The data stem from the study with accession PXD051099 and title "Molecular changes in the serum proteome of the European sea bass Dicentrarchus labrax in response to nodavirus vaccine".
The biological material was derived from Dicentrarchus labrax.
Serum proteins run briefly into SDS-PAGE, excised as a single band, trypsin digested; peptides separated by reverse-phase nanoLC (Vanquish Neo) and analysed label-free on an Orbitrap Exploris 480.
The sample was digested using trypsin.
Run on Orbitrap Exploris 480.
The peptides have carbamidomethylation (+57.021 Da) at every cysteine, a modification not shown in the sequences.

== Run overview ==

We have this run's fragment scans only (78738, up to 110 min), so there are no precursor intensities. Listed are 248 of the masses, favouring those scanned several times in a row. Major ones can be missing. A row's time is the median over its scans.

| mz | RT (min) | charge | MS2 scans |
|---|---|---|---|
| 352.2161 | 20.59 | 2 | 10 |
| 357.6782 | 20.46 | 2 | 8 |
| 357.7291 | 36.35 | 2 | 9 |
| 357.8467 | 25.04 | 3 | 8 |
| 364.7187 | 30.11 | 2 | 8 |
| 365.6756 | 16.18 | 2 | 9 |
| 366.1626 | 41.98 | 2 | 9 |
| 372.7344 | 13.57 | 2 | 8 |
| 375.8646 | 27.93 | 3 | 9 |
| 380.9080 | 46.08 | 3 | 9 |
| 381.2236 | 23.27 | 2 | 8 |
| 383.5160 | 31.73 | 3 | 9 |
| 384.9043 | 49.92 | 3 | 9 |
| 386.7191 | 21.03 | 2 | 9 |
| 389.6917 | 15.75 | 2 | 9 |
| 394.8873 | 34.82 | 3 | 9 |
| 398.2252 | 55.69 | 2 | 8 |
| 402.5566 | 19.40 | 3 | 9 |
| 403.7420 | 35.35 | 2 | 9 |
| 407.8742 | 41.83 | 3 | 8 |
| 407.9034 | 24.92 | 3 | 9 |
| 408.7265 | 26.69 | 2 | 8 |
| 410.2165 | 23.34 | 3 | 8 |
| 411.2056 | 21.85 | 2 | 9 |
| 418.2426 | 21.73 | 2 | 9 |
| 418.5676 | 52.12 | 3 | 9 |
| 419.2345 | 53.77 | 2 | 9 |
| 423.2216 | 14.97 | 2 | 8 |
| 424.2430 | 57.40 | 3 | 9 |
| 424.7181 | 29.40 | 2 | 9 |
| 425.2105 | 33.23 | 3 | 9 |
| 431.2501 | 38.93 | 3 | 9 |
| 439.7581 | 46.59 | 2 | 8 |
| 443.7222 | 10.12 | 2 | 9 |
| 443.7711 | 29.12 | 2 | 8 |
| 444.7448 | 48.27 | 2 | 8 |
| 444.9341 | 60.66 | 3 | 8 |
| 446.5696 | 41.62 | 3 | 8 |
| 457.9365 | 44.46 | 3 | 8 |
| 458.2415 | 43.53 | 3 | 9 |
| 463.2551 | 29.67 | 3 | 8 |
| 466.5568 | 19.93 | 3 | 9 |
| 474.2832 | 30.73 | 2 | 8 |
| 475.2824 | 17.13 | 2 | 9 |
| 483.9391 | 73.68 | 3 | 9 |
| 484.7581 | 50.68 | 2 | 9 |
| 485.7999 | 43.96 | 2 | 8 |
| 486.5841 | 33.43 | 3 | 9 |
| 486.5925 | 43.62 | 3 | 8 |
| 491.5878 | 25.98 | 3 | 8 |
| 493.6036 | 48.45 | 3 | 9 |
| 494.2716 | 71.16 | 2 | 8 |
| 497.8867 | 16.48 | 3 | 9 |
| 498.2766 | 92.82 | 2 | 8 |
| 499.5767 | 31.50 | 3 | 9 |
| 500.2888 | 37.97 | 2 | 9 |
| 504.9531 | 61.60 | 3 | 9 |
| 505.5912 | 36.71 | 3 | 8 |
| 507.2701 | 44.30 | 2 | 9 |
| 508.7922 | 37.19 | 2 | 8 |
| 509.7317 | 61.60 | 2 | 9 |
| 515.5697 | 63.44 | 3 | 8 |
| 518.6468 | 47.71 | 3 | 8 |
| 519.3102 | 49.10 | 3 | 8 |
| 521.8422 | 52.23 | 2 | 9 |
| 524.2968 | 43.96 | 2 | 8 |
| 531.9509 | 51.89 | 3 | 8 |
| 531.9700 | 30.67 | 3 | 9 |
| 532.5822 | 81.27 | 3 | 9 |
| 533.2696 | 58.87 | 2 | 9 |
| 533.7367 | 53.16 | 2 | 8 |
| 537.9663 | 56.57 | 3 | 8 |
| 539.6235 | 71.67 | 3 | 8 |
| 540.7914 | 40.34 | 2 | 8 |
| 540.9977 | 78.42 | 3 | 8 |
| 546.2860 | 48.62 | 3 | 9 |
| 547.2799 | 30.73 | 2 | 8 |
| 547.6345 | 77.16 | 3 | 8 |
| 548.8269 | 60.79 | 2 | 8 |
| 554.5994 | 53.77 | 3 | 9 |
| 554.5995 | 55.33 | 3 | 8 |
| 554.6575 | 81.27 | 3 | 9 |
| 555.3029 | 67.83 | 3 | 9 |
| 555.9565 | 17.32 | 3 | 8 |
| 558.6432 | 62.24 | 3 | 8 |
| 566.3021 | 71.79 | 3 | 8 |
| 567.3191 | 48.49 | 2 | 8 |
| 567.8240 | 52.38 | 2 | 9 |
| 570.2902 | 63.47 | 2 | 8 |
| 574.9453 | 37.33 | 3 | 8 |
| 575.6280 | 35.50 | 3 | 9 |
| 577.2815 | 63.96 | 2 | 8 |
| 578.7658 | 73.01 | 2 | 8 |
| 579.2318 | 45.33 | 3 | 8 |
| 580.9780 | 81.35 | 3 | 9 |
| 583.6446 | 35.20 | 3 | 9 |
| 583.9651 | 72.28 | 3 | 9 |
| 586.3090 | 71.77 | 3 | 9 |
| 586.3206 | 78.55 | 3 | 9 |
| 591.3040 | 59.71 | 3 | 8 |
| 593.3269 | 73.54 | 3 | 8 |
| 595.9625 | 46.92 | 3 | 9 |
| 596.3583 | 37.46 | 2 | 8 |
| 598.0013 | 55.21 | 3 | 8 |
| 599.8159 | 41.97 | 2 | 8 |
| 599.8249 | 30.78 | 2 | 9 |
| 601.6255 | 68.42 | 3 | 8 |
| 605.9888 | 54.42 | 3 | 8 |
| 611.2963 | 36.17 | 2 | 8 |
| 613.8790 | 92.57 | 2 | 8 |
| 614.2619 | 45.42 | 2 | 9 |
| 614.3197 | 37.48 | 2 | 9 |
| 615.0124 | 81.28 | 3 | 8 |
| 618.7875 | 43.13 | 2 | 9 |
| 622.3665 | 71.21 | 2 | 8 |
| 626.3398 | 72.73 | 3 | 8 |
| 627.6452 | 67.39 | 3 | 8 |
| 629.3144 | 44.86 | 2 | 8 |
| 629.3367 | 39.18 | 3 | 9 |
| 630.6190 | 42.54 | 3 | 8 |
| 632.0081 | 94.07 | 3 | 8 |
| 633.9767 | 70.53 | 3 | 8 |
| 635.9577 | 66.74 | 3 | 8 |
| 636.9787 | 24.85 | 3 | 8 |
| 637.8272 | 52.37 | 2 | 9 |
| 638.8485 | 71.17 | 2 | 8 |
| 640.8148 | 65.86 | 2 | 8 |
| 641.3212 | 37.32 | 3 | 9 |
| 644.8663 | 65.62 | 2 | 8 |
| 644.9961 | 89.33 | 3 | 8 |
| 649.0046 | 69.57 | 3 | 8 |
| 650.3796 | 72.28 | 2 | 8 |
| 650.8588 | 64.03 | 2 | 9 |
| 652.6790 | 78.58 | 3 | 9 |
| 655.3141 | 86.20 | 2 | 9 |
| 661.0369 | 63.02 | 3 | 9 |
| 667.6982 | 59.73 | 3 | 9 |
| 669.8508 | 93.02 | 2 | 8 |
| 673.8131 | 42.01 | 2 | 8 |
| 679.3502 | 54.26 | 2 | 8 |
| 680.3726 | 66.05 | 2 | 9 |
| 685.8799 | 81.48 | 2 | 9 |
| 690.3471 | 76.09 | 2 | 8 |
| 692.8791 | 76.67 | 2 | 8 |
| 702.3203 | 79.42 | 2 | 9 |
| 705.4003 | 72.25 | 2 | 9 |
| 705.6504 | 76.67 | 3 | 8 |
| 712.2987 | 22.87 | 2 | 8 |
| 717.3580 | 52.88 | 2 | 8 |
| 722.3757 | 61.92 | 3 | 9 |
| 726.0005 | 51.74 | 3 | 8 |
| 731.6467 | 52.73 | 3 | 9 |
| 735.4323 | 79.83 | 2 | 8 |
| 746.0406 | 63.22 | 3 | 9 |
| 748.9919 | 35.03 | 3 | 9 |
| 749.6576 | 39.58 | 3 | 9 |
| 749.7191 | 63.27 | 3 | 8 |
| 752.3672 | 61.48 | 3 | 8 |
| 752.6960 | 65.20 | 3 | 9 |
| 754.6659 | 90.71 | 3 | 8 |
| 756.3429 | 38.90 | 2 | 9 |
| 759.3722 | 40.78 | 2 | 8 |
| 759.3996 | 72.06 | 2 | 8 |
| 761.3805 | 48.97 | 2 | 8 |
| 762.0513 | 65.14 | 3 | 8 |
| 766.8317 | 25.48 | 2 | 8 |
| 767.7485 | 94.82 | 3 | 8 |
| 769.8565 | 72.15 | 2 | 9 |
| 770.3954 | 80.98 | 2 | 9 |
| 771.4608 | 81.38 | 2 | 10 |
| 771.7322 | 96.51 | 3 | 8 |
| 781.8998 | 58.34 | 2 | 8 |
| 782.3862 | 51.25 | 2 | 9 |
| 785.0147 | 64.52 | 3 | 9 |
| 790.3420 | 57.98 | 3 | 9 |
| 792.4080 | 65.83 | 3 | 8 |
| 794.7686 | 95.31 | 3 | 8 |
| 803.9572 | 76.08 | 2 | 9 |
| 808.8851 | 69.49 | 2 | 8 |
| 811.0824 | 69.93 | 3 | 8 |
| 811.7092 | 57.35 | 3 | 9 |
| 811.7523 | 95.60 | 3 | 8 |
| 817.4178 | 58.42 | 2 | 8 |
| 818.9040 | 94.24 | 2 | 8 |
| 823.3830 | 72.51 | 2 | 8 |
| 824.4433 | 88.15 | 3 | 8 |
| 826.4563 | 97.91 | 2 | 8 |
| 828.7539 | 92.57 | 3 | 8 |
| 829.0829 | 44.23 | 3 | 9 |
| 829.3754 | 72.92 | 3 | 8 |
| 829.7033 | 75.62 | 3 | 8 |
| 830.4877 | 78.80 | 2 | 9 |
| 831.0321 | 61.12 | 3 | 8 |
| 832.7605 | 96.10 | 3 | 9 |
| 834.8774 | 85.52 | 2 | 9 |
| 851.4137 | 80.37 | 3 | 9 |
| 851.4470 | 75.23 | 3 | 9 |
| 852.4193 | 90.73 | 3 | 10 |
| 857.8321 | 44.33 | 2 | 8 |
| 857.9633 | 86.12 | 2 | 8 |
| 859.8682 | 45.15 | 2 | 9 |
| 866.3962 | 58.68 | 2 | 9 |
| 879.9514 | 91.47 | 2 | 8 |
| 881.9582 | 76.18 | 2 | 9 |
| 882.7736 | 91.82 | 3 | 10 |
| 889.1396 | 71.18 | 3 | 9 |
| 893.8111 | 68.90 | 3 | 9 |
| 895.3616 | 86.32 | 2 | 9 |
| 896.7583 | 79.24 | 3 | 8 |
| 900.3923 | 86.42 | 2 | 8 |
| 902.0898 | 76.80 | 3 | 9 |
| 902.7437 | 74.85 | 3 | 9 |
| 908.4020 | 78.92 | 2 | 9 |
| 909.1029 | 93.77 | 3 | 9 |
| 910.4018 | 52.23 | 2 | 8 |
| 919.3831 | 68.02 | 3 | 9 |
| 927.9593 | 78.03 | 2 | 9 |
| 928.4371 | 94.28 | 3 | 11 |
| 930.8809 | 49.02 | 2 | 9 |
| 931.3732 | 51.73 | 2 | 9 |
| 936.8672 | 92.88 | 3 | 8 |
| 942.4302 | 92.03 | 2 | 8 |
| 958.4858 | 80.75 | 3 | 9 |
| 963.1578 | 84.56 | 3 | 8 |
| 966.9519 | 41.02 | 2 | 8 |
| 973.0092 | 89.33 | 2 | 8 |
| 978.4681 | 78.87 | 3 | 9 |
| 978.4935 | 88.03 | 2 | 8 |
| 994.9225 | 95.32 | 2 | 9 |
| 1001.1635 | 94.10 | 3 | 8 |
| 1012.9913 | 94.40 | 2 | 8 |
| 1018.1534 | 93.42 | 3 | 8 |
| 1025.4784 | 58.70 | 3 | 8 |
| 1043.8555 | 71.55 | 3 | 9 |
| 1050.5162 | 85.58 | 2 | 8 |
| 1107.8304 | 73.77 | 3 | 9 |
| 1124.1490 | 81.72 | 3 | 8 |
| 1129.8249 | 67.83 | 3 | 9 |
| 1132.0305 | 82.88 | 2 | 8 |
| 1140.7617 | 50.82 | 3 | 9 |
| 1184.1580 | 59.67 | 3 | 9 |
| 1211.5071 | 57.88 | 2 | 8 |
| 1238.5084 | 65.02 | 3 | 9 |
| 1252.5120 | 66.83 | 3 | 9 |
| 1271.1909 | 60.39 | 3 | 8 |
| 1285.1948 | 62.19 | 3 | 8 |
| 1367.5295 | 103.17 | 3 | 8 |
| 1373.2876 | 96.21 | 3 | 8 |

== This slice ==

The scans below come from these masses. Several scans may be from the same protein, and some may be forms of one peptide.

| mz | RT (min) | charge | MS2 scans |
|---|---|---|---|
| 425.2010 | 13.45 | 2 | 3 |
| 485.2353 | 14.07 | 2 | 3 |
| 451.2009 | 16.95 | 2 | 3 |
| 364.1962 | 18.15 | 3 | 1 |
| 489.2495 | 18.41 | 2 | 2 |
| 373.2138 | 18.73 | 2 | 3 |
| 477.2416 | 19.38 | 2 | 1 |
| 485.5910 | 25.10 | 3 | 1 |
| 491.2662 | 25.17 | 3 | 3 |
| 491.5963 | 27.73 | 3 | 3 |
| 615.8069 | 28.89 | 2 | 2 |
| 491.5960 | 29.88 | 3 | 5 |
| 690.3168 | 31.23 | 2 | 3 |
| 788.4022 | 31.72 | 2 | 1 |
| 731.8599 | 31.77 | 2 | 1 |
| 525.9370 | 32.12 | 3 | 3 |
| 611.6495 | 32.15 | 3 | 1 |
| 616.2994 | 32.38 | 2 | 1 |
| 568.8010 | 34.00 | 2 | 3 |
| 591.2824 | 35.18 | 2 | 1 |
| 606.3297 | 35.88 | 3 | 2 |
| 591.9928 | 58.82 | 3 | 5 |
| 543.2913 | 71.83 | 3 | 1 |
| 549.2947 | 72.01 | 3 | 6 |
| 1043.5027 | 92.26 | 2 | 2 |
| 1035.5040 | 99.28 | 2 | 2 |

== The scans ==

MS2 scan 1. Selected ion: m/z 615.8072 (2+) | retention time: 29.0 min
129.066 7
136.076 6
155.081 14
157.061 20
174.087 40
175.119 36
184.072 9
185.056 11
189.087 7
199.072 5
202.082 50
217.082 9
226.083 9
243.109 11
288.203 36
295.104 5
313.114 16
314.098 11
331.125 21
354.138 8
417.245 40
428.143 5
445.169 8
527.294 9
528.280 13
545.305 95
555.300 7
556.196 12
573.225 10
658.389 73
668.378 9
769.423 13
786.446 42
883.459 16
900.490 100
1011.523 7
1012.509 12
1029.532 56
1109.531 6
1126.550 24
Ions assigned:
174.087 → a2
175.119 → y1
184.072 → b2-H2O
185.056 → b2-NH3
189.087 → internal SE-CO
199.072 → internal SE-H2O
202.082 → b2
217.082 → internal SE
243.109 → internal NQ
288.203 → y2
313.114 → b3-H2O
314.098 → b3-NH3
331.125 → b3
417.245 → y3
428.143 → b4-NH3
445.169 → b4
527.294 → y4-H2O
528.280 → y4-NH3
545.305 → y4
556.196 → b5-NH3
573.225 → b5
658.389 → y5
769.423 → y6-NH3
786.446 → y6
883.459 → y7-NH3
900.490 → y7
1011.523 → y8-H2O
1012.509 → y8-NH3
1029.532 → y8
Interpretation: NSENQIQELR
Chance of being right: 0.99
Runners-up: -
From: C1q domain-containing protein (LOC127363984, A0A8P4FZY9)

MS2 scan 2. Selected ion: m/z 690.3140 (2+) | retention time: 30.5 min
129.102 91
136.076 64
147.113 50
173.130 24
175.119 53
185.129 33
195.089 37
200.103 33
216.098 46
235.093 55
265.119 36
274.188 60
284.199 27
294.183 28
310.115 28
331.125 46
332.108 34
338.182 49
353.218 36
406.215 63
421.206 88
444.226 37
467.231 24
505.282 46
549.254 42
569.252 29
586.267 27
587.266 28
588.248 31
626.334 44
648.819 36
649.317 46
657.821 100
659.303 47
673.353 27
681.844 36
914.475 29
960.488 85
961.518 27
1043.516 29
Ions assigned: none made
Interpretation: no reliable match

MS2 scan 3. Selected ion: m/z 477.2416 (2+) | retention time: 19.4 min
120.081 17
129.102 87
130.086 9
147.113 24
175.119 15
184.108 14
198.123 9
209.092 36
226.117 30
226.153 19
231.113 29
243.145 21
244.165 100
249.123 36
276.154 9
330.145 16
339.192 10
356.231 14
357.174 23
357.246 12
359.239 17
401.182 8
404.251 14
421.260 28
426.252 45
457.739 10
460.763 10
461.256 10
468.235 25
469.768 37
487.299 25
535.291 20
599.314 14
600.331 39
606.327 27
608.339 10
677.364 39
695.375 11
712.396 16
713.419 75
Ions assigned:
120.081 → imm(F)
129.102 → y1-H2O
130.086 → y1-NH3
147.113 → y1
249.123 → a2
276.154 → y2
330.145 → b3-H2O
401.182 → b4-H2O
404.251 → y3
468.235 → prec-H2O++
535.291 → y4
606.327 → y5
677.364 → y6
Interpretation: EFAAMKEK
Chance of being right: 0.99
Runners-up: -
From: C1q domain-containing protein (LOC127363984, A0A8P4FZY9)

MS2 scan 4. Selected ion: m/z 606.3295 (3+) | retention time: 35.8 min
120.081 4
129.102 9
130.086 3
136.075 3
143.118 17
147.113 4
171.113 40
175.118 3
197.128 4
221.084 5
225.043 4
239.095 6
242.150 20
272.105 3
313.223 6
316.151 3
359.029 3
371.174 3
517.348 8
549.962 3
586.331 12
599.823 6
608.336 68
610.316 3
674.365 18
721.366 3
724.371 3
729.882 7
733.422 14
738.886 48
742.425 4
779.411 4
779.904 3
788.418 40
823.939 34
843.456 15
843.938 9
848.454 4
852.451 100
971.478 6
Ions assigned:
129.102 → y1-H2O
130.086 → y1-NH3
143.118 → a2
147.113 → y1
171.113 → b2
242.150 → b3
517.348 → y4
674.365 → y11++
729.882 → y12-H2O++
733.422 → y6
738.886 → y12++
779.904 → y13-NH3++
788.418 → y13++
823.939 → y14++
843.938 → y15-NH3++
848.454 → y7
852.451 → y15++
Interpretation: LGAVETRLEDSETRLK
Chance of being right: 0.99
Runners-up: -
From: C1q domain-containing protein (LOC127363984, A0A8P4FZY9)

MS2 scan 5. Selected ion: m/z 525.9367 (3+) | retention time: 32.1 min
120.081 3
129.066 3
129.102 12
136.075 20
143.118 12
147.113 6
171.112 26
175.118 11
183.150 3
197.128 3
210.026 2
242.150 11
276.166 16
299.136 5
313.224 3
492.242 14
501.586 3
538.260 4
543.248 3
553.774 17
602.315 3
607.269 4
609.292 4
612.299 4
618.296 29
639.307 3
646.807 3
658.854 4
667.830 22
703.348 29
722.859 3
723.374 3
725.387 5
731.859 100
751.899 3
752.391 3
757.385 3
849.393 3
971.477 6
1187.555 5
Relative to scan 4, this peptide measures about 241.18 Da lighter. The peaks in common include scan 4's b2 and b3. Shifted by that mass, divided by the ion's charge: scan 4's y4 to 276.166 (y2 here), y6 to 492.242 (y4 here), y7 to 607.269 (y5 here), y11++ to 553.774 (y9++ here), y12++ to 618.296 (y10++ here).
Ions assigned:
129.066 → internal GA
143.118 → a2
171.112 → b2
175.118 → y1
242.150 → b3
276.166 → y2
492.242 → y4
553.774 → y9++
607.269 → y5
609.292 → y10-H2O++
618.296 → y10++
667.830 → y11++
703.348 → y12++
722.859 → y13-H2O++
731.859 → y13++
849.393 → y7
Interpretation: LGAVETRLEDSETR
Chance of being right: 0.99
Runners-up: -
From: C1q domain-containing protein (LOC127363984, A0A8P4FZY9)

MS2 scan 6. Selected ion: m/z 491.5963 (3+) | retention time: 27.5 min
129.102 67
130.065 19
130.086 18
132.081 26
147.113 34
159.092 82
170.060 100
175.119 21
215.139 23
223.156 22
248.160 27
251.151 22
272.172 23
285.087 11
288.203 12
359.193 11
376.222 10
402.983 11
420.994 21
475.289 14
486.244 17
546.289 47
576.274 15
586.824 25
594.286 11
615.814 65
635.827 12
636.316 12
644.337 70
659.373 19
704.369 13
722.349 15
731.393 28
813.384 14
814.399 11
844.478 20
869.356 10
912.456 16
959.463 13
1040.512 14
Ions assigned:
175.119 → y1
288.203 → y2
546.289 → y4
659.373 → y5
814.399 → b7
Interpretation: LKNSENQIQ(deam)ELR
Chance of being right: 0.60
Runners-up: none of these (0.40)
From: C1q domain-containing protein (LOC127363984, A0A8P4FZY9), if the peptide is right

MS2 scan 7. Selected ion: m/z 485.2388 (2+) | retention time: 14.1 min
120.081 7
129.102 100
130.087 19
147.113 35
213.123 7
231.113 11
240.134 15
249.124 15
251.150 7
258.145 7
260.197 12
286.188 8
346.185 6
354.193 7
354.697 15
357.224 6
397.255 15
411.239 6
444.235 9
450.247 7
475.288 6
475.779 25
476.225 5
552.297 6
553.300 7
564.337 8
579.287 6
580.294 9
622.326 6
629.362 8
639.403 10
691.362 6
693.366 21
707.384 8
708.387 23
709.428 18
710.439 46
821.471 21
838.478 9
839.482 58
Relative to scan 3, the neutral mass is about 15.99 Da heavier. Recurring here: scan 3's y1. Moved by the same mass: that scan's y5 to 622.326, y6 to 693.366.
Ions assigned:
120.081 → imm(F)
129.102 → y1-H2O
130.087 → y1-NH3
147.113 → y1
249.124 → a2
258.145 → y2-H2O
476.225 → prec-H2O++
622.326 → y5
629.362 → y6-CH4SO
693.366 → y6
Interpretation: EFAAM(ox)KEK
Chance of being right: 0.90
Runners-up: -
From: C1q domain-containing protein (LOC127363984, A0A8P4FZY9)

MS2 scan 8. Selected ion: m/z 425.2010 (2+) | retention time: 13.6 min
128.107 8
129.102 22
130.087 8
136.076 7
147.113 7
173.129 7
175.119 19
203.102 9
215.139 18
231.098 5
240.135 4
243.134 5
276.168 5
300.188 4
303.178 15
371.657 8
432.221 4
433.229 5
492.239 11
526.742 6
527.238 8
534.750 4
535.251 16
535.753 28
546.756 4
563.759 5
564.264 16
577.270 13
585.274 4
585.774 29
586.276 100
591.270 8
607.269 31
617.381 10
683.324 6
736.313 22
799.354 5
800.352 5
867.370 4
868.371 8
Compared with scan 5, this peptide measures about 726.40 Da lighter. Shared peaks include that scan's y1, y2, y4 and y5.
Ions assigned:
175.119 → y1
215.139 → a2
243.134 → b2
276.168 → y2
492.239 → y4
607.269 → y5
736.313 → y6
Interpretation: LEDSETR
Chance of being right: 0.80
Runners-up: none of these (0.20)
From: C1q domain-containing protein (LOC127363984, A0A8P4FZY9), if the peptide is right

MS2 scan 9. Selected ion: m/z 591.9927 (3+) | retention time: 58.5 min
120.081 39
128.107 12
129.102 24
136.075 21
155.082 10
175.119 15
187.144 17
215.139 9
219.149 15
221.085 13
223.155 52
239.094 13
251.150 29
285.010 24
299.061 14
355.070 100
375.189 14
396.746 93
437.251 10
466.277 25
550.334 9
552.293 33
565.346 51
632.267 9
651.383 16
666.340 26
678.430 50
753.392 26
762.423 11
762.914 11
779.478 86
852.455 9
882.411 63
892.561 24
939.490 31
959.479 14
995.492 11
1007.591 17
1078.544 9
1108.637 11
Ions assigned:
120.081 → imm(F)
129.102 → y1-H2O
136.075 → imm(Y)
155.082 → internal GP
187.144 → internal IT-CO
215.139 → internal IT
223.155 → a2
251.150 → b2
375.189 → b7-H2O++
466.277 → y3
552.293 → b5
565.346 → y4
666.340 → b6
678.430 → y5
779.478 → y6
882.411 → b8
892.561 → y7
995.492 → b9
1007.591 → y8
1108.637 → y9
Interpretation: HIGPFNTDITLVYRK
Chance of being right: 0.99
Runners-up: -
From: C1q domain-containing protein (LOC127363984, A0A8P4FZY9)

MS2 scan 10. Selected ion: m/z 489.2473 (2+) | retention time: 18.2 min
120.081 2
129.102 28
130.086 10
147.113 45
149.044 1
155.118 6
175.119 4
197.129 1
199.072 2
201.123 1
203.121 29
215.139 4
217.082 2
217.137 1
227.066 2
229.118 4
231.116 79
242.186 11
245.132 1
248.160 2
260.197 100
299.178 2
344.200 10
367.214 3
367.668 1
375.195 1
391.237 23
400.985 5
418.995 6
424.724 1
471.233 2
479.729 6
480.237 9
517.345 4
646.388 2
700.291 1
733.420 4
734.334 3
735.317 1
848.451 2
Relative to scan 4, the neutral mass is about 839.49 Da lighter. Recurring here: scan 4's y1, y4, y6 and y7.
Ions assigned:
129.102 → y1-H2O
130.086 → y1-NH3
147.113 → y1
217.082 → a2
227.066 → b2-H2O
242.186 → y2-H2O
260.197 → y2
367.214 → y6++
424.724 → y7++
517.345 → y4
646.388 → y5
700.291 → b6-H2O
733.420 → y6
848.451 → y7
Interpretation: EDSETRLK
Chance of being right: 0.99
Runners-up: -
From: C1q domain-containing protein (LOC127363984, A0A8P4FZY9)

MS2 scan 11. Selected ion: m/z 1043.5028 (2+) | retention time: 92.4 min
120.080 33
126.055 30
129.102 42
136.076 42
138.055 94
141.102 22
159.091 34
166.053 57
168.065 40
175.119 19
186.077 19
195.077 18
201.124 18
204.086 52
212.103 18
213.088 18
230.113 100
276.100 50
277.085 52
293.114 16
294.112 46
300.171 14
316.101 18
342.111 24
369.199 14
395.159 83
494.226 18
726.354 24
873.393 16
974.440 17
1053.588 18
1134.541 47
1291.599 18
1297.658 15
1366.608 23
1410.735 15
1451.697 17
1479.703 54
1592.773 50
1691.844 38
Ions assigned:
120.080 → imm(F)
136.076 → imm(Y)
159.091 → imm(W)
166.053 → y1
201.124 → internal VT
230.113 → y2-CH4SO
276.100 → y2-H2O
277.085 → y2-NH3
294.112 → y2
300.171 → b2
395.159 → y3
494.226 → y4
873.393 → b7
974.440 → b8
1366.608 → b12
1451.697 → a13
1479.703 → b13
1592.773 → b14
1691.844 → b15
Interpretation: IWGTDYHTTFSGLLVTQM(ox)
Chance of being right: 0.99
Runners-up: -
From: C1q domain-containing protein (LOC127363984, A0A8P4FZY9)

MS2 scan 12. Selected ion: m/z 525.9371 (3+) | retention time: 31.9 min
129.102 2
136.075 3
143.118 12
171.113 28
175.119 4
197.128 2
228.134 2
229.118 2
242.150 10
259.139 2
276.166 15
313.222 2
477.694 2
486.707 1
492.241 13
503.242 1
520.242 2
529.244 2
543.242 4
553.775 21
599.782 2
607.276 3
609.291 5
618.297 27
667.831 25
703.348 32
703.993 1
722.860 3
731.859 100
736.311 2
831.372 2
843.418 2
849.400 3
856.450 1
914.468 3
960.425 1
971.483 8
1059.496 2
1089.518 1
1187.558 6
The same precursor as scan 5 and at about the same time. Shared peaks include that scan's y2, y4, y7, y9++, y10++, y11++, y12++ and y13++.
Ions assigned:
143.118 → a2
171.113 → b2
175.119 → y1
228.134 → internal GAV
229.118 → internal VE
242.150 → b3
259.139 → y2-NH3
276.166 → y2
492.241 → y4
553.775 → y9++
609.291 → y10-H2O++
618.297 → y10++
667.831 → y11++
703.348 → y12++
722.860 → y13-H2O++
731.859 → y13++
736.311 → y6
849.400 → y7
1089.518 → y9-NH3
Interpretation: LGAVETRLEDSETR
Chance of being right: 0.99
Runners-up: -
From: C1q domain-containing protein (LOC127363984, A0A8P4FZY9)

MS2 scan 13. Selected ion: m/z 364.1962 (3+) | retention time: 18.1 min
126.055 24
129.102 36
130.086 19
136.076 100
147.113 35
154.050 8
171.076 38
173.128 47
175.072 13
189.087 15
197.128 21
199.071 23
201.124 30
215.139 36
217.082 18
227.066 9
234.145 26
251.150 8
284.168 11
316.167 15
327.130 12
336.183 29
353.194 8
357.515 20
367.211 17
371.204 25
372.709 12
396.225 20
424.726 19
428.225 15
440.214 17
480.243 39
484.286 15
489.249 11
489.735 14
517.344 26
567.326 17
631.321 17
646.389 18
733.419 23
Compared with scan 10, this peptide measures about 113.09 Da heavier. Shared peaks include that scan's y1, y4, y5, y6, y6++ and y7++.
Ions assigned:
129.102 → y1-H2O
130.086 → y1-NH3
147.113 → y1
215.139 → a2
367.211 → y6++
424.726 → y7++
480.243 → y8-H2O++
489.249 → y8++
517.344 → y4
646.389 → y5
733.419 → y6
Interpretation: LEDSETRLK
Chance of being right: 0.99
Runners-up: -
From: C1q domain-containing protein (LOC127363984, A0A8P4FZY9)

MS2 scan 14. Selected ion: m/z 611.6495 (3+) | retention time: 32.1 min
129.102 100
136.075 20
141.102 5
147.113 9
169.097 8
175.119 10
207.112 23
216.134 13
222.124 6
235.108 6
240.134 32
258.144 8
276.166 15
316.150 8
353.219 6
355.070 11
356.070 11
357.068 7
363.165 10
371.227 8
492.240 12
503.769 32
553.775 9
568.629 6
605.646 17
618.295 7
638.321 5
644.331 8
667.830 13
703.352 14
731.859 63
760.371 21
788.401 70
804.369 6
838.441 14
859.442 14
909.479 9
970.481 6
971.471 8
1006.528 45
Relative to scan 12, this peptide measures about 257.14 Da heavier. Shared peaks include scan 12's y1, y2, y4, y9++, y10++, y11++, y12++ and y13++.
Ions assigned:
175.119 → y1
240.134 → b2-H2O
258.144 → b2
276.166 → y2
353.219 → b3-H2O
371.227 → b3
492.240 → y4
553.775 → y9++
605.646 → prec-H2O+++
618.295 → y10++
667.830 → y11++
703.352 → y12++
731.859 → y13++
788.401 → y14++
Interpretation: EKLGAVETRLEDSETR
Chance of being right: 0.99
Runners-up: -
From: C1q domain-containing protein (LOC127363984, A0A8P4FZY9)

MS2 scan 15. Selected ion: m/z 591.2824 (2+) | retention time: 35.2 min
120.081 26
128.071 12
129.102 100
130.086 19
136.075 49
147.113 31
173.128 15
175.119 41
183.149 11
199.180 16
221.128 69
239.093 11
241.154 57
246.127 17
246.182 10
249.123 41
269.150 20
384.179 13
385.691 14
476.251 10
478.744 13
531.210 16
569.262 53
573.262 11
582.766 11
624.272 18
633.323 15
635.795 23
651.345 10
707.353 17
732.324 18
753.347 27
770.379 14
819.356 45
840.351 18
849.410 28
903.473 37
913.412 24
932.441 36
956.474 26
Ions assigned: none made
Interpretation: unidentified

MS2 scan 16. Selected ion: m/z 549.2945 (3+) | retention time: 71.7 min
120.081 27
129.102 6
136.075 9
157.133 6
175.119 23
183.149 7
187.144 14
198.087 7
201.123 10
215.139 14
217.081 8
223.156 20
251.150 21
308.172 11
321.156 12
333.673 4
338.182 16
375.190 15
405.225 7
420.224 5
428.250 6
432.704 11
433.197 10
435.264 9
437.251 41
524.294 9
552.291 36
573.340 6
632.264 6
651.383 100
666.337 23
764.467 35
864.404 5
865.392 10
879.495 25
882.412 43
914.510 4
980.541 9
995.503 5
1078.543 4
Against scan 9, this peptide measures about 128.09 Da lighter. Shared peaks include scan 9's b2, b5, b6, b8 and b9. Moved by the same mass: that scan's y3 to 338.182 (y2 here), y4 to 437.251 (y3 here), y6 to 651.383 (y5 here), y7 to 764.467 (y6 here), y8 to 879.495 (y7 here).
Ions assigned:
120.081 → imm(F)
136.075 → imm(Y)
175.119 → y1
187.144 → internal IT-CO
215.139 → internal IT
217.081 → internal TD
223.156 → a2
251.150 → b2
308.172 → b3
321.156 → y2-NH3
333.673 → b6++
338.182 → y2
375.190 → b7-H2O++
405.225 → b4
420.224 → y3-NH3
432.704 → b8-H2O++
433.197 → b8-NH3++
437.251 → y3
524.294 → a5
552.291 → b5
651.383 → y5
666.337 → b6
764.467 → y6
864.404 → b8-H2O
865.392 → b8-NH3
879.495 → y7
882.412 → b8
980.541 → y8
995.503 → b9
Interpretation: HIGPFNTDITLVYR
Chance of being right: 0.99
Runners-up: -
From: C1q domain-containing protein (LOC127363984, A0A8P4FZY9)

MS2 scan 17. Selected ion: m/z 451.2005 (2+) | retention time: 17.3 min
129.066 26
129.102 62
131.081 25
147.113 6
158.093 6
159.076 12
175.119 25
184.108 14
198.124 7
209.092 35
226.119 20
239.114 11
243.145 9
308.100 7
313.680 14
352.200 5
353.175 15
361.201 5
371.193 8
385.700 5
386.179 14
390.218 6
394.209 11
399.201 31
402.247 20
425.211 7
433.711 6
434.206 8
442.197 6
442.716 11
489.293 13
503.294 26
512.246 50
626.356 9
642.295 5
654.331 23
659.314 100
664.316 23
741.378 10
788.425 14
Ions assigned:
158.093 → y1-NH3
175.119 → y1
442.197 → prec-H2O++
654.331 → y5
741.378 → y6
Interpretation: CSVNEHR
Chance of being right: 0.60
Runners-up: none of these (0.40)
From: Dynein, axonemal, heavy chain 1 (dnah1, A0A8C4NSG8), if the peptide is right

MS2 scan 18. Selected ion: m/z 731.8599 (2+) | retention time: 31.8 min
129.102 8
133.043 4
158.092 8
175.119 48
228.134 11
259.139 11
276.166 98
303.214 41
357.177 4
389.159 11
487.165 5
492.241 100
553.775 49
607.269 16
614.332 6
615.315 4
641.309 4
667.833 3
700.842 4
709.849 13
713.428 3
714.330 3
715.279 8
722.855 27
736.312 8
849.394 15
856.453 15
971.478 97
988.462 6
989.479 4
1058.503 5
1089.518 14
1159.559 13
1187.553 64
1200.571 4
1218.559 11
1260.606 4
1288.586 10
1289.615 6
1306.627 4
Against scan 5, the neutral mass is about 113.08 Da lighter. Recurring here: that scan's y1, y2, y4, y5, y7, y9++ and y11++.
Ions assigned:
158.092 → y1-NH3
175.119 → y1
228.134 → b3
259.139 → y2-NH3
276.166 → y2
357.177 → b4
492.241 → y4
553.775 → y9++
607.269 → y5
667.833 → y11++
722.855 → prec-H2O++
736.312 → y6
849.394 → y7
856.453 → b8
971.478 → b9
988.462 → y8-NH3
1058.503 → b10
1089.518 → y9-NH3
1159.559 → a11
1187.553 → b11
1218.559 → y10-NH3
Interpretation: GAVETRLEDSETR
Chance of being right: 0.99
Runners-up: -
From: C1q domain-containing protein (LOC127363984, A0A8P4FZY9)

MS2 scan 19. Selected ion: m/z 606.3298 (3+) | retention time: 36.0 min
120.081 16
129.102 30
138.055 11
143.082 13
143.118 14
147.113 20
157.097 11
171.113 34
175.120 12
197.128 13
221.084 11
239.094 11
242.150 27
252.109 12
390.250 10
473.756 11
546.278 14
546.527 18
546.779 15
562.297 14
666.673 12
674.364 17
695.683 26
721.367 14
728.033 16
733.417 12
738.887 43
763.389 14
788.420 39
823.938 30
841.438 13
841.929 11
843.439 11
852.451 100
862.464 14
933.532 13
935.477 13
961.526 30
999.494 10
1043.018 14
The same precursor as scan 4 and at about the same time. Recurring here: scan 4's b3, y1, y6, y11++, y12++, y13++, y14++ and y15++.
Ions assigned:
129.102 → y1-H2O
143.118 → a2
147.113 → y1
171.113 → b2
242.150 → b3
674.364 → y11++
733.417 → y6
738.887 → y12++
788.420 → y13++
823.938 → y14++
843.439 → y15-H2O++
852.451 → y15++
Interpretation: LGAVETRLEDSETRLK
Chance of being right: 0.90
Runners-up: -
From: C1q domain-containing protein (LOC127363984, A0A8P4FZY9)

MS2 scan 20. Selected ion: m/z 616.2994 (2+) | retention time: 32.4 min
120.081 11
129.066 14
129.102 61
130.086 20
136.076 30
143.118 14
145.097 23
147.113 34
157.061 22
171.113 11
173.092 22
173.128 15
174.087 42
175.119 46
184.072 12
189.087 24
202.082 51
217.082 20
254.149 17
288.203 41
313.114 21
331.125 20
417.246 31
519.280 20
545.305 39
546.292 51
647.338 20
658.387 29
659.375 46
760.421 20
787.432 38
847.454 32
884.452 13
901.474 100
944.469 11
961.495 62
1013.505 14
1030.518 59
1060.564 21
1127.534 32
Against scan 1, the neutral mass is about 0.98 Da heavier. Shared peaks include that scan's b2, b3, y1, y2 and y3. Moved by the same mass: scan 1's y4 to 546.292, y5 to 659.375, y6 to 787.432, y7 to 901.474, y8 to 1030.518.
Ions assigned:
174.087 → a2
175.119 → y1
184.072 → b2-H2O
189.087 → internal SE-CO
202.082 → b2
217.082 → internal SE
288.203 → y2
313.114 → b3-H2O
331.125 → b3
417.246 → y3
546.292 → y4
659.375 → y5
787.432 → y6
884.452 → y7-NH3
901.474 → y7
1030.518 → y8
Interpretation: NSENQIQ(deam)ELR
Chance of being right: 0.60
Runners-up: NSENQ(deam)IQELR (0.35)
Positional isomers that this scan does not fully resolve.
From: C1q domain-containing protein (LOC127363984, A0A8P4FZY9)

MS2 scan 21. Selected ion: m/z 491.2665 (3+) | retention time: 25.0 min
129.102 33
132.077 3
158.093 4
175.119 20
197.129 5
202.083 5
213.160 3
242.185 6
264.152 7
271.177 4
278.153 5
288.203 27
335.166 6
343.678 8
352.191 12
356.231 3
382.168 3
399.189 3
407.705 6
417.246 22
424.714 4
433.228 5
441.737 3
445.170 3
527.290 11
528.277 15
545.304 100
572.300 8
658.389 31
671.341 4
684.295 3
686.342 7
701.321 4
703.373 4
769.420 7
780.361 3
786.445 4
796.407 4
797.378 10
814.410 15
Relative to scan 1, this peptide measures about 241.18 Da heavier. The peaks in common include that scan's y1, y2, y3, y4, y5 and y6. Shifted by that mass: scan 1's b3 to 572.300 (b5 here), b4 to 686.342 (b6 here), b5 to 814.410 (b7 here).
Ions assigned:
158.093 → y1-NH3
175.119 → y1
202.083 → internal NS
242.185 → b2
264.152 → y4-H2O++
271.177 → y2-NH3
288.203 → y2
335.166 → b6-NH3++
343.678 → b6++
356.231 → b3
399.189 → b7-NH3++
407.705 → b7++
417.246 → y3
441.737 → y7-H2O++
445.170 → internal NSEN
527.290 → y4-H2O
528.277 → b9++
545.304 → y4
572.300 → b5
658.389 → y5
671.341 → y11-NH3++
686.342 → b6
769.420 → y6-NH3
786.445 → y6
796.407 → b7-H2O
797.378 → b7-NH3
814.410 → b7
Interpretation: LKNSENQIQELR
Chance of being right: 0.98
Runners-up: -
From: C1q domain-containing protein (LOC127363984, A0A8P4FZY9)

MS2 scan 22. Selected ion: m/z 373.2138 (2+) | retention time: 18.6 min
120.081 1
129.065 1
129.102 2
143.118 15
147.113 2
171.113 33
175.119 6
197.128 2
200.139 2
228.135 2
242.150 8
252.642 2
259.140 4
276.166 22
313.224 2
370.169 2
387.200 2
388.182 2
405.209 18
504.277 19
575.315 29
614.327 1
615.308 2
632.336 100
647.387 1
Compared with scan 5, the neutral mass is about 830.38 Da lighter. The peaks in common include that scan's b2, b3, y1 and y2. Shifted by that mass, divided by the ion's charge: scan 5's y11++ to 252.642 (y4++ here).
Ions assigned:
129.065 → internal GA
143.118 → a2
171.113 → b2
175.119 → y1
228.135 → internal GAV
242.150 → b3
252.642 → y4++
259.140 → y2-NH3
276.166 → y2
387.200 → y3-H2O
388.182 → y3-NH3
405.209 → y3
504.277 → y4
575.315 → y5
614.327 → y6-H2O
615.308 → y6-NH3
632.336 → y6
Interpretation: LGAVETR
Chance of being right: 0.99
Runners-up: -
From: C1q domain-containing protein (LOC127363984, A0A8P4FZY9)

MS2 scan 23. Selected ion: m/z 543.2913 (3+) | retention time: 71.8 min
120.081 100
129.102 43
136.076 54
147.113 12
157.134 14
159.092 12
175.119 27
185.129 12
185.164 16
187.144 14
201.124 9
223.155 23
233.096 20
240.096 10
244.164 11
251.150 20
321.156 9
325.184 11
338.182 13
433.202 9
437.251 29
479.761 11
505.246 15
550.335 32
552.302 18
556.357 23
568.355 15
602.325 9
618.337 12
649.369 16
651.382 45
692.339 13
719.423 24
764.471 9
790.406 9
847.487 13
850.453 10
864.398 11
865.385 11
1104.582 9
Relative to scan 16, the neutral mass is about 18.01 Da lighter. Recurring here: that scan's b2, y1, y2, y3, y5 and y6. Shifted by that mass: that scan's b8 to 864.398.
Ions assigned:
120.081 → imm(F)
136.076 → imm(Y)
175.119 → y1
223.155 → a2
251.150 → b2
321.156 → y2-NH3
338.182 → y2
437.251 → y3
550.335 → y4
651.382 → y5
764.471 → y6
864.398 → b8
Interpretation: HIGPFNT(-h2o)DITLVYR
Chance of being right: 0.55
Runners-up: HIGPFNTD(-h2o)ITLVYR (0.35)
Positional isomers that this scan does not fully resolve.
From: C1q domain-containing protein (LOC127363984, A0A8P4FZY9)

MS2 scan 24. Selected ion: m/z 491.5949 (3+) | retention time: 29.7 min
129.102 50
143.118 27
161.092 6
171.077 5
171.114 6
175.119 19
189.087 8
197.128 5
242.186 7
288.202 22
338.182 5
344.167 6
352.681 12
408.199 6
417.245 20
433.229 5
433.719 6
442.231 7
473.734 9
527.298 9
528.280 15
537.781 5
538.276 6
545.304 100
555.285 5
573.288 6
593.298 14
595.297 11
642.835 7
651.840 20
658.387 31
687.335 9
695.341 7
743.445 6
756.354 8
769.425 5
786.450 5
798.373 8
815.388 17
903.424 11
Compared with scan 21, this peptide measures about 0.99 Da heavier. The peaks in common include that scan's b2, y1, y2, y3, y4, y5 and y6. Moved by the same mass, divided by the ion's charge: scan 21's b5 to 573.288, b6 to 687.335, b6++ to 344.167, b7 to 815.388, b7++ to 408.199.
Ions assigned:
175.119 → y1
242.186 → b2
288.202 → y2
344.167 → b6++
408.199 → b7++
417.245 → y3
442.231 → y7-NH3++
527.298 → y4-H2O
528.280 → y4-NH3
545.304 → y4
573.288 → b5
658.387 → y5
687.335 → b6
769.425 → y6-NH3
786.450 → y6
815.388 → b7
Interpretation: LKN(deam)SENQIQELR
Chance of being right: 0.90
Runners-up: -
From: C1q domain-containing protein (LOC127363984, A0A8P4FZY9)

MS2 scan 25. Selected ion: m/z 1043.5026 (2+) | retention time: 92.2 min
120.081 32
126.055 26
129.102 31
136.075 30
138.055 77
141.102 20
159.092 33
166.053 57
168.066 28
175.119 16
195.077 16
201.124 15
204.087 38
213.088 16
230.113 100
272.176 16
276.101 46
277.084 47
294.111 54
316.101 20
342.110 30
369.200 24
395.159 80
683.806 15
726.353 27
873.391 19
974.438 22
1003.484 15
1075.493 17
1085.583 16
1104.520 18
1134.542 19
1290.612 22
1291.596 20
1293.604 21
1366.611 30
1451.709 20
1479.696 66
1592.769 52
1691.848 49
The same precursor as scan 11 and at about the same time. Shared peaks include scan 11's b8, b12, b13, b14, b15, y1, y2 and y3.
Ions assigned:
120.081 → imm(F)
136.075 → imm(Y)
159.092 → imm(W)
166.053 → y1
201.124 → internal VT
230.113 → y2-CH4SO
272.176 → a2
276.101 → y2-H2O
277.084 → y2-NH3
294.111 → y2
395.159 → y3
683.806 → b12++
873.391 → b7
974.438 → b8
1075.493 → b9
1366.611 → b12
1479.696 → b13
1592.769 → b14
1691.848 → b15
Interpretation: IWGTDYHTTFSGLLVTQM(ox)
Chance of being right: 0.99
Runners-up: -
From: C1q domain-containing protein (LOC127363984, A0A8P4FZY9)

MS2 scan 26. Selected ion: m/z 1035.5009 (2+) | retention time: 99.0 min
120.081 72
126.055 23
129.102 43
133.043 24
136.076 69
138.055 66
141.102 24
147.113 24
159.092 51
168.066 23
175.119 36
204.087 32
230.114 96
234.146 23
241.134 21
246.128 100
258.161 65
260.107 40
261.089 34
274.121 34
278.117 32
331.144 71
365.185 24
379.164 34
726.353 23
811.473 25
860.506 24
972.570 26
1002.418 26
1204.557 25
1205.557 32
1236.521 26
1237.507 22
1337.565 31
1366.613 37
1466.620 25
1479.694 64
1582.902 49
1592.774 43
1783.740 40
Against scan 25, the neutral mass is about 16.00 Da lighter. The peaks in common include that scan's b12, b13 and b14. Shifted by that mass: that scan's y3 to 379.164.
Ions assigned:
120.081 → imm(F)
136.076 → imm(Y)
159.092 → imm(W)
260.107 → y2-H2O
261.089 → y2-NH3
278.117 → y2
379.164 → y3
1204.557 → b10-H2O
1205.557 → b10-H2O M+1
1366.613 → b12
1479.694 → b13
1592.774 → b14
Interpretation: IWGTDYHTTFSGLLVTQM
Chance of being right: 0.90
Runners-up: -
From: C1q domain-containing protein (LOC127363984, A0A8P4FZY9)

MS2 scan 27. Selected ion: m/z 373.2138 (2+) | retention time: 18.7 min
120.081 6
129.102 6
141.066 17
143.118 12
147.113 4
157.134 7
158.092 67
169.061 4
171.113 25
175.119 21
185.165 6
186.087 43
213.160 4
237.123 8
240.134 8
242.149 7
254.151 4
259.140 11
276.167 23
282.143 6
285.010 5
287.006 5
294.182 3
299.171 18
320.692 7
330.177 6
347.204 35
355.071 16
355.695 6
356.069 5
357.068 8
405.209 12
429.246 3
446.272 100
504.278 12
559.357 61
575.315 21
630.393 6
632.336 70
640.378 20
Same precursor as scan 22 and at about the same time. The peaks in common include scan 22's b2, b3, y1, y2, y3, y4, y5 and y6.
Ions assigned:
143.118 → a2
158.092 → y1-NH3
171.113 → b2
175.119 → y1
242.149 → b3
259.140 → y2-NH3
276.167 → y2
405.209 → y3
504.278 → y4
575.315 → y5
632.336 → y6
Interpretation: LGAVETR
Chance of being right: 0.99
Runners-up: -
From: C1q domain-containing protein (LOC127363984, A0A8P4FZY9)

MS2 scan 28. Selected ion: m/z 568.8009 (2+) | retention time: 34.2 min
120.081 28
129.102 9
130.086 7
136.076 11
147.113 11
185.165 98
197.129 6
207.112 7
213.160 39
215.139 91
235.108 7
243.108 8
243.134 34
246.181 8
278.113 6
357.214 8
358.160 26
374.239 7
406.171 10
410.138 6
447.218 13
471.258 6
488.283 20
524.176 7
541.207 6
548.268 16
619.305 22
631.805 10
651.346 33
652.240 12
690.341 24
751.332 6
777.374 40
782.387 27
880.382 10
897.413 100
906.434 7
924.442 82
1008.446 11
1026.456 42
Ions assigned:
120.081 → imm(F)
129.102 → y1-H2O
130.086 → y1-NH3
147.113 → y1
185.165 → a2
207.112 → internal FS-CO
213.160 → b2
235.108 → internal FS
447.218 → y5
548.268 → y6
619.305 → y7
690.341 → y8
777.374 → y9
906.434 → y10-H2O
924.442 → y10
Interpretation: VIFSAATGGGEK
Chance of being right: 0.99
Runners-up: -
From: C1q domain-containing protein (LOC127363984, A0A8P4FZY9)

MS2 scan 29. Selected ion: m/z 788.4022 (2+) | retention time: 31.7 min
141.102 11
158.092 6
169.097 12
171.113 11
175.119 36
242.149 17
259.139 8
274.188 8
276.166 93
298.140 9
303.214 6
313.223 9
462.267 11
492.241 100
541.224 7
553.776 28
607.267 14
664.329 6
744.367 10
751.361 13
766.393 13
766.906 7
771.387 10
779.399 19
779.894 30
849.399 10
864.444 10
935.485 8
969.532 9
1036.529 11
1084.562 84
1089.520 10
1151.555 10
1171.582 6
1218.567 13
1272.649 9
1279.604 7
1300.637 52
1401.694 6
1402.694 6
Same neutral mass as scan 12, at another charge and at about the same time. Shared peaks include scan 12's b2, b3, y1, y2, y4, y7 and y9++.
Ions assigned:
158.092 → y1-NH3
171.113 → b2
175.119 → y1
242.149 → b3
259.139 → y2-NH3
276.166 → y2
492.241 → y4
553.776 → y9++
607.267 → y5
779.399 → prec-H2O++
779.894 → prec-NH3++
849.399 → y7
969.532 → b9
1084.562 → b10
1089.520 → y9-NH3
1218.567 → y10-NH3
1272.649 → a12
1300.637 → b12
1401.694 → b13
1402.694 → b13 M+1
Interpretation: LGAVETRLEDSETR
Chance of being right: 0.99
Runners-up: -
From: C1q domain-containing protein (LOC127363984, A0A8P4FZY9)

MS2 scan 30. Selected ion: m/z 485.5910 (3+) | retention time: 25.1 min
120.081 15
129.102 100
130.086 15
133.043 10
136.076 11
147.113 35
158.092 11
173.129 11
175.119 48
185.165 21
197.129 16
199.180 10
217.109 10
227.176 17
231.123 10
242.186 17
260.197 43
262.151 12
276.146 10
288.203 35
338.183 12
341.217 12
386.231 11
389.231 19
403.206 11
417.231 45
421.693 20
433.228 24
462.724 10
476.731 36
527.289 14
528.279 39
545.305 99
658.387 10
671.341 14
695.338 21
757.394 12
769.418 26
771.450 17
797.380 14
Ions assigned:
158.092 → y1-NH3
175.119 → y1
242.186 → b2
288.203 → y2
433.228 → y7-H2O++
527.289 → y4-H2O
528.279 → y4-NH3
545.305 → y4
658.387 → y5
671.341 → y11++
769.418 → y6-NH3
797.380 → b7
Interpretation: LKNSEN(-nh3)QIQELR
Chance of being right: 0.25
Runners-up: LKN(-nh3)SENQIQELR (0.25); LKNSENQ(-nh3)IQELR (0.20); none of these (0.30)
Positional isomers that this scan does not fully resolve.
From: C1q domain-containing protein (LOC127363984, A0A8P4FZY9), if the peptide is right

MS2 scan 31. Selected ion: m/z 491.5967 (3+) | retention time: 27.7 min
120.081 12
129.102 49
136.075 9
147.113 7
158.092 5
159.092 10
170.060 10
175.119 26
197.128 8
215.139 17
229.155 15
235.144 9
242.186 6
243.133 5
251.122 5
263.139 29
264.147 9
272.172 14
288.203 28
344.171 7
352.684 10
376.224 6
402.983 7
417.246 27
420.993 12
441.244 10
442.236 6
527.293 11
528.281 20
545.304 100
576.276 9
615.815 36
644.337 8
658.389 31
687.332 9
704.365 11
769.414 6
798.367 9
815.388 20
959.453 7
Same precursor as scan 24, but 2 min earlier. The peaks in common include scan 24's b6, b6++, b7, y1, y2, y3, y4 and y5.
Ions assigned:
158.092 → y1-NH3
175.119 → y1
215.139 → internal EL-CO
242.186 → b2
243.133 → internal EL
264.147 → y4-H2O++
288.203 → y2
344.171 → b6++
417.246 → y3
442.236 → y7-NH3++
527.293 → y4-H2O
528.281 → y4-NH3
545.304 → y4
658.389 → y5
687.332 → b6
769.414 → y6-NH3
798.367 → b7-NH3
815.388 → b7
Interpretation: LKN(deam)SENQIQELR
Chance of being right: 0.55
Runners-up: LKNSEN(deam)QIQELR (0.40)
Positional isomers that this scan does not fully resolve.
From: C1q domain-containing protein (LOC127363984, A0A8P4FZY9)

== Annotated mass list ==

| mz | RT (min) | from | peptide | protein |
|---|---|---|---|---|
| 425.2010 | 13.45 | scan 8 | LEDSETR (uncertain) | C1q domain-containing protein (A0A8P4FZY9), if the peptide is right |
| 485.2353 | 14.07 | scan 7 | EFAAM(ox)KEK | C1q domain-containing protein (A0A8P4FZY9) |
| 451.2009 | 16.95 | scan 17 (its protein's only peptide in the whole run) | CSVNEHR (uncertain) | dnah1, if the peptide is right (rests on one peptide) |
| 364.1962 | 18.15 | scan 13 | LEDSETRLK | C1q domain-containing protein (A0A8P4FZY9) |
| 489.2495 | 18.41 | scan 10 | EDSETRLK | C1q domain-containing protein (A0A8P4FZY9) |
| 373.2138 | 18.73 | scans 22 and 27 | LGAVETR | C1q domain-containing protein (A0A8P4FZY9) |
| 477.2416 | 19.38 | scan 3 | EFAAMKEK | C1q domain-containing protein (A0A8P4FZY9) |
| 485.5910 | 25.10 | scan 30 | LKNSEN(-nh3)QIQELR (only a guess) | C1q domain-containing protein (A0A8P4FZY9), if the peptide is right |
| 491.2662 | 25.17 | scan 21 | LKNSENQIQELR | C1q domain-containing protein (A0A8P4FZY9) |
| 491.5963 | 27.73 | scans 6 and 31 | LKNSENQIQ(deam)ELR (uncertain) | C1q domain-containing protein (A0A8P4FZY9), if the peptide is right |
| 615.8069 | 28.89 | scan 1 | NSENQIQELR | C1q domain-containing protein (A0A8P4FZY9) |
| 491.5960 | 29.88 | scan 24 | LKN(deam)SENQIQELR | C1q domain-containing protein (A0A8P4FZY9) |
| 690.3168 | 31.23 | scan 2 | unlabelled | - |
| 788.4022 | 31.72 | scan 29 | LGAVETRLEDSETR | C1q domain-containing protein (A0A8P4FZY9) |
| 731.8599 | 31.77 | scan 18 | GAVETRLEDSETR | C1q domain-containing protein (A0A8P4FZY9) |
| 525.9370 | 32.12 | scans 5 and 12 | LGAVETRLEDSETR | C1q domain-containing protein (A0A8P4FZY9) |
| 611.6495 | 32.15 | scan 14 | EKLGAVETRLEDSETR | C1q domain-containing protein (A0A8P4FZY9) |
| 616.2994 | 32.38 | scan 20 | NSENQIQ(deam)ELR (site uncertain) | C1q domain-containing protein (A0A8P4FZY9) |
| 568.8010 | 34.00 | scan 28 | VIFSAATGGGEK | C1q domain-containing protein (A0A8P4FZY9) |
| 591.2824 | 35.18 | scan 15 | unlabelled | - |
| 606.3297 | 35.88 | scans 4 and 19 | LGAVETRLEDSETRLK | C1q domain-containing protein (A0A8P4FZY9) |
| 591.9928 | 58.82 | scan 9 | HIGPFNTDITLVYRK | C1q domain-containing protein (A0A8P4FZY9) |
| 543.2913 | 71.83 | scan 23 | HIGPFNT(-h2o)DITLVYR (site uncertain) | C1q domain-containing protein (A0A8P4FZY9) |
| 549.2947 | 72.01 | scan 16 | HIGPFNTDITLVYR | C1q domain-containing protein (A0A8P4FZY9) |
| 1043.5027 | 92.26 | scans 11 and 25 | IWGTDYHTTFSGLLVTQM(ox) | C1q domain-containing protein (A0A8P4FZY9) |
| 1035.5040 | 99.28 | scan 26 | IWGTDYHTTFSGLLVTQM | C1q domain-containing protein (A0A8P4FZY9) |

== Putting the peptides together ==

- Scans 1, 3, 4, 5, 7, 9, 10, 11, 12, 13, 14, 16, 18, 19, 20, 21, 22, 23, 24, 25, 26, 27, 28, 29 and 31: 14 peptides of C1q domain-containing protein (LOC127363984, A0A8P4FZY9). These scans cover residues 40-73, 80-106 and 193-210 of its 210 residues. Scans 6, 8 and 30 may belong here too.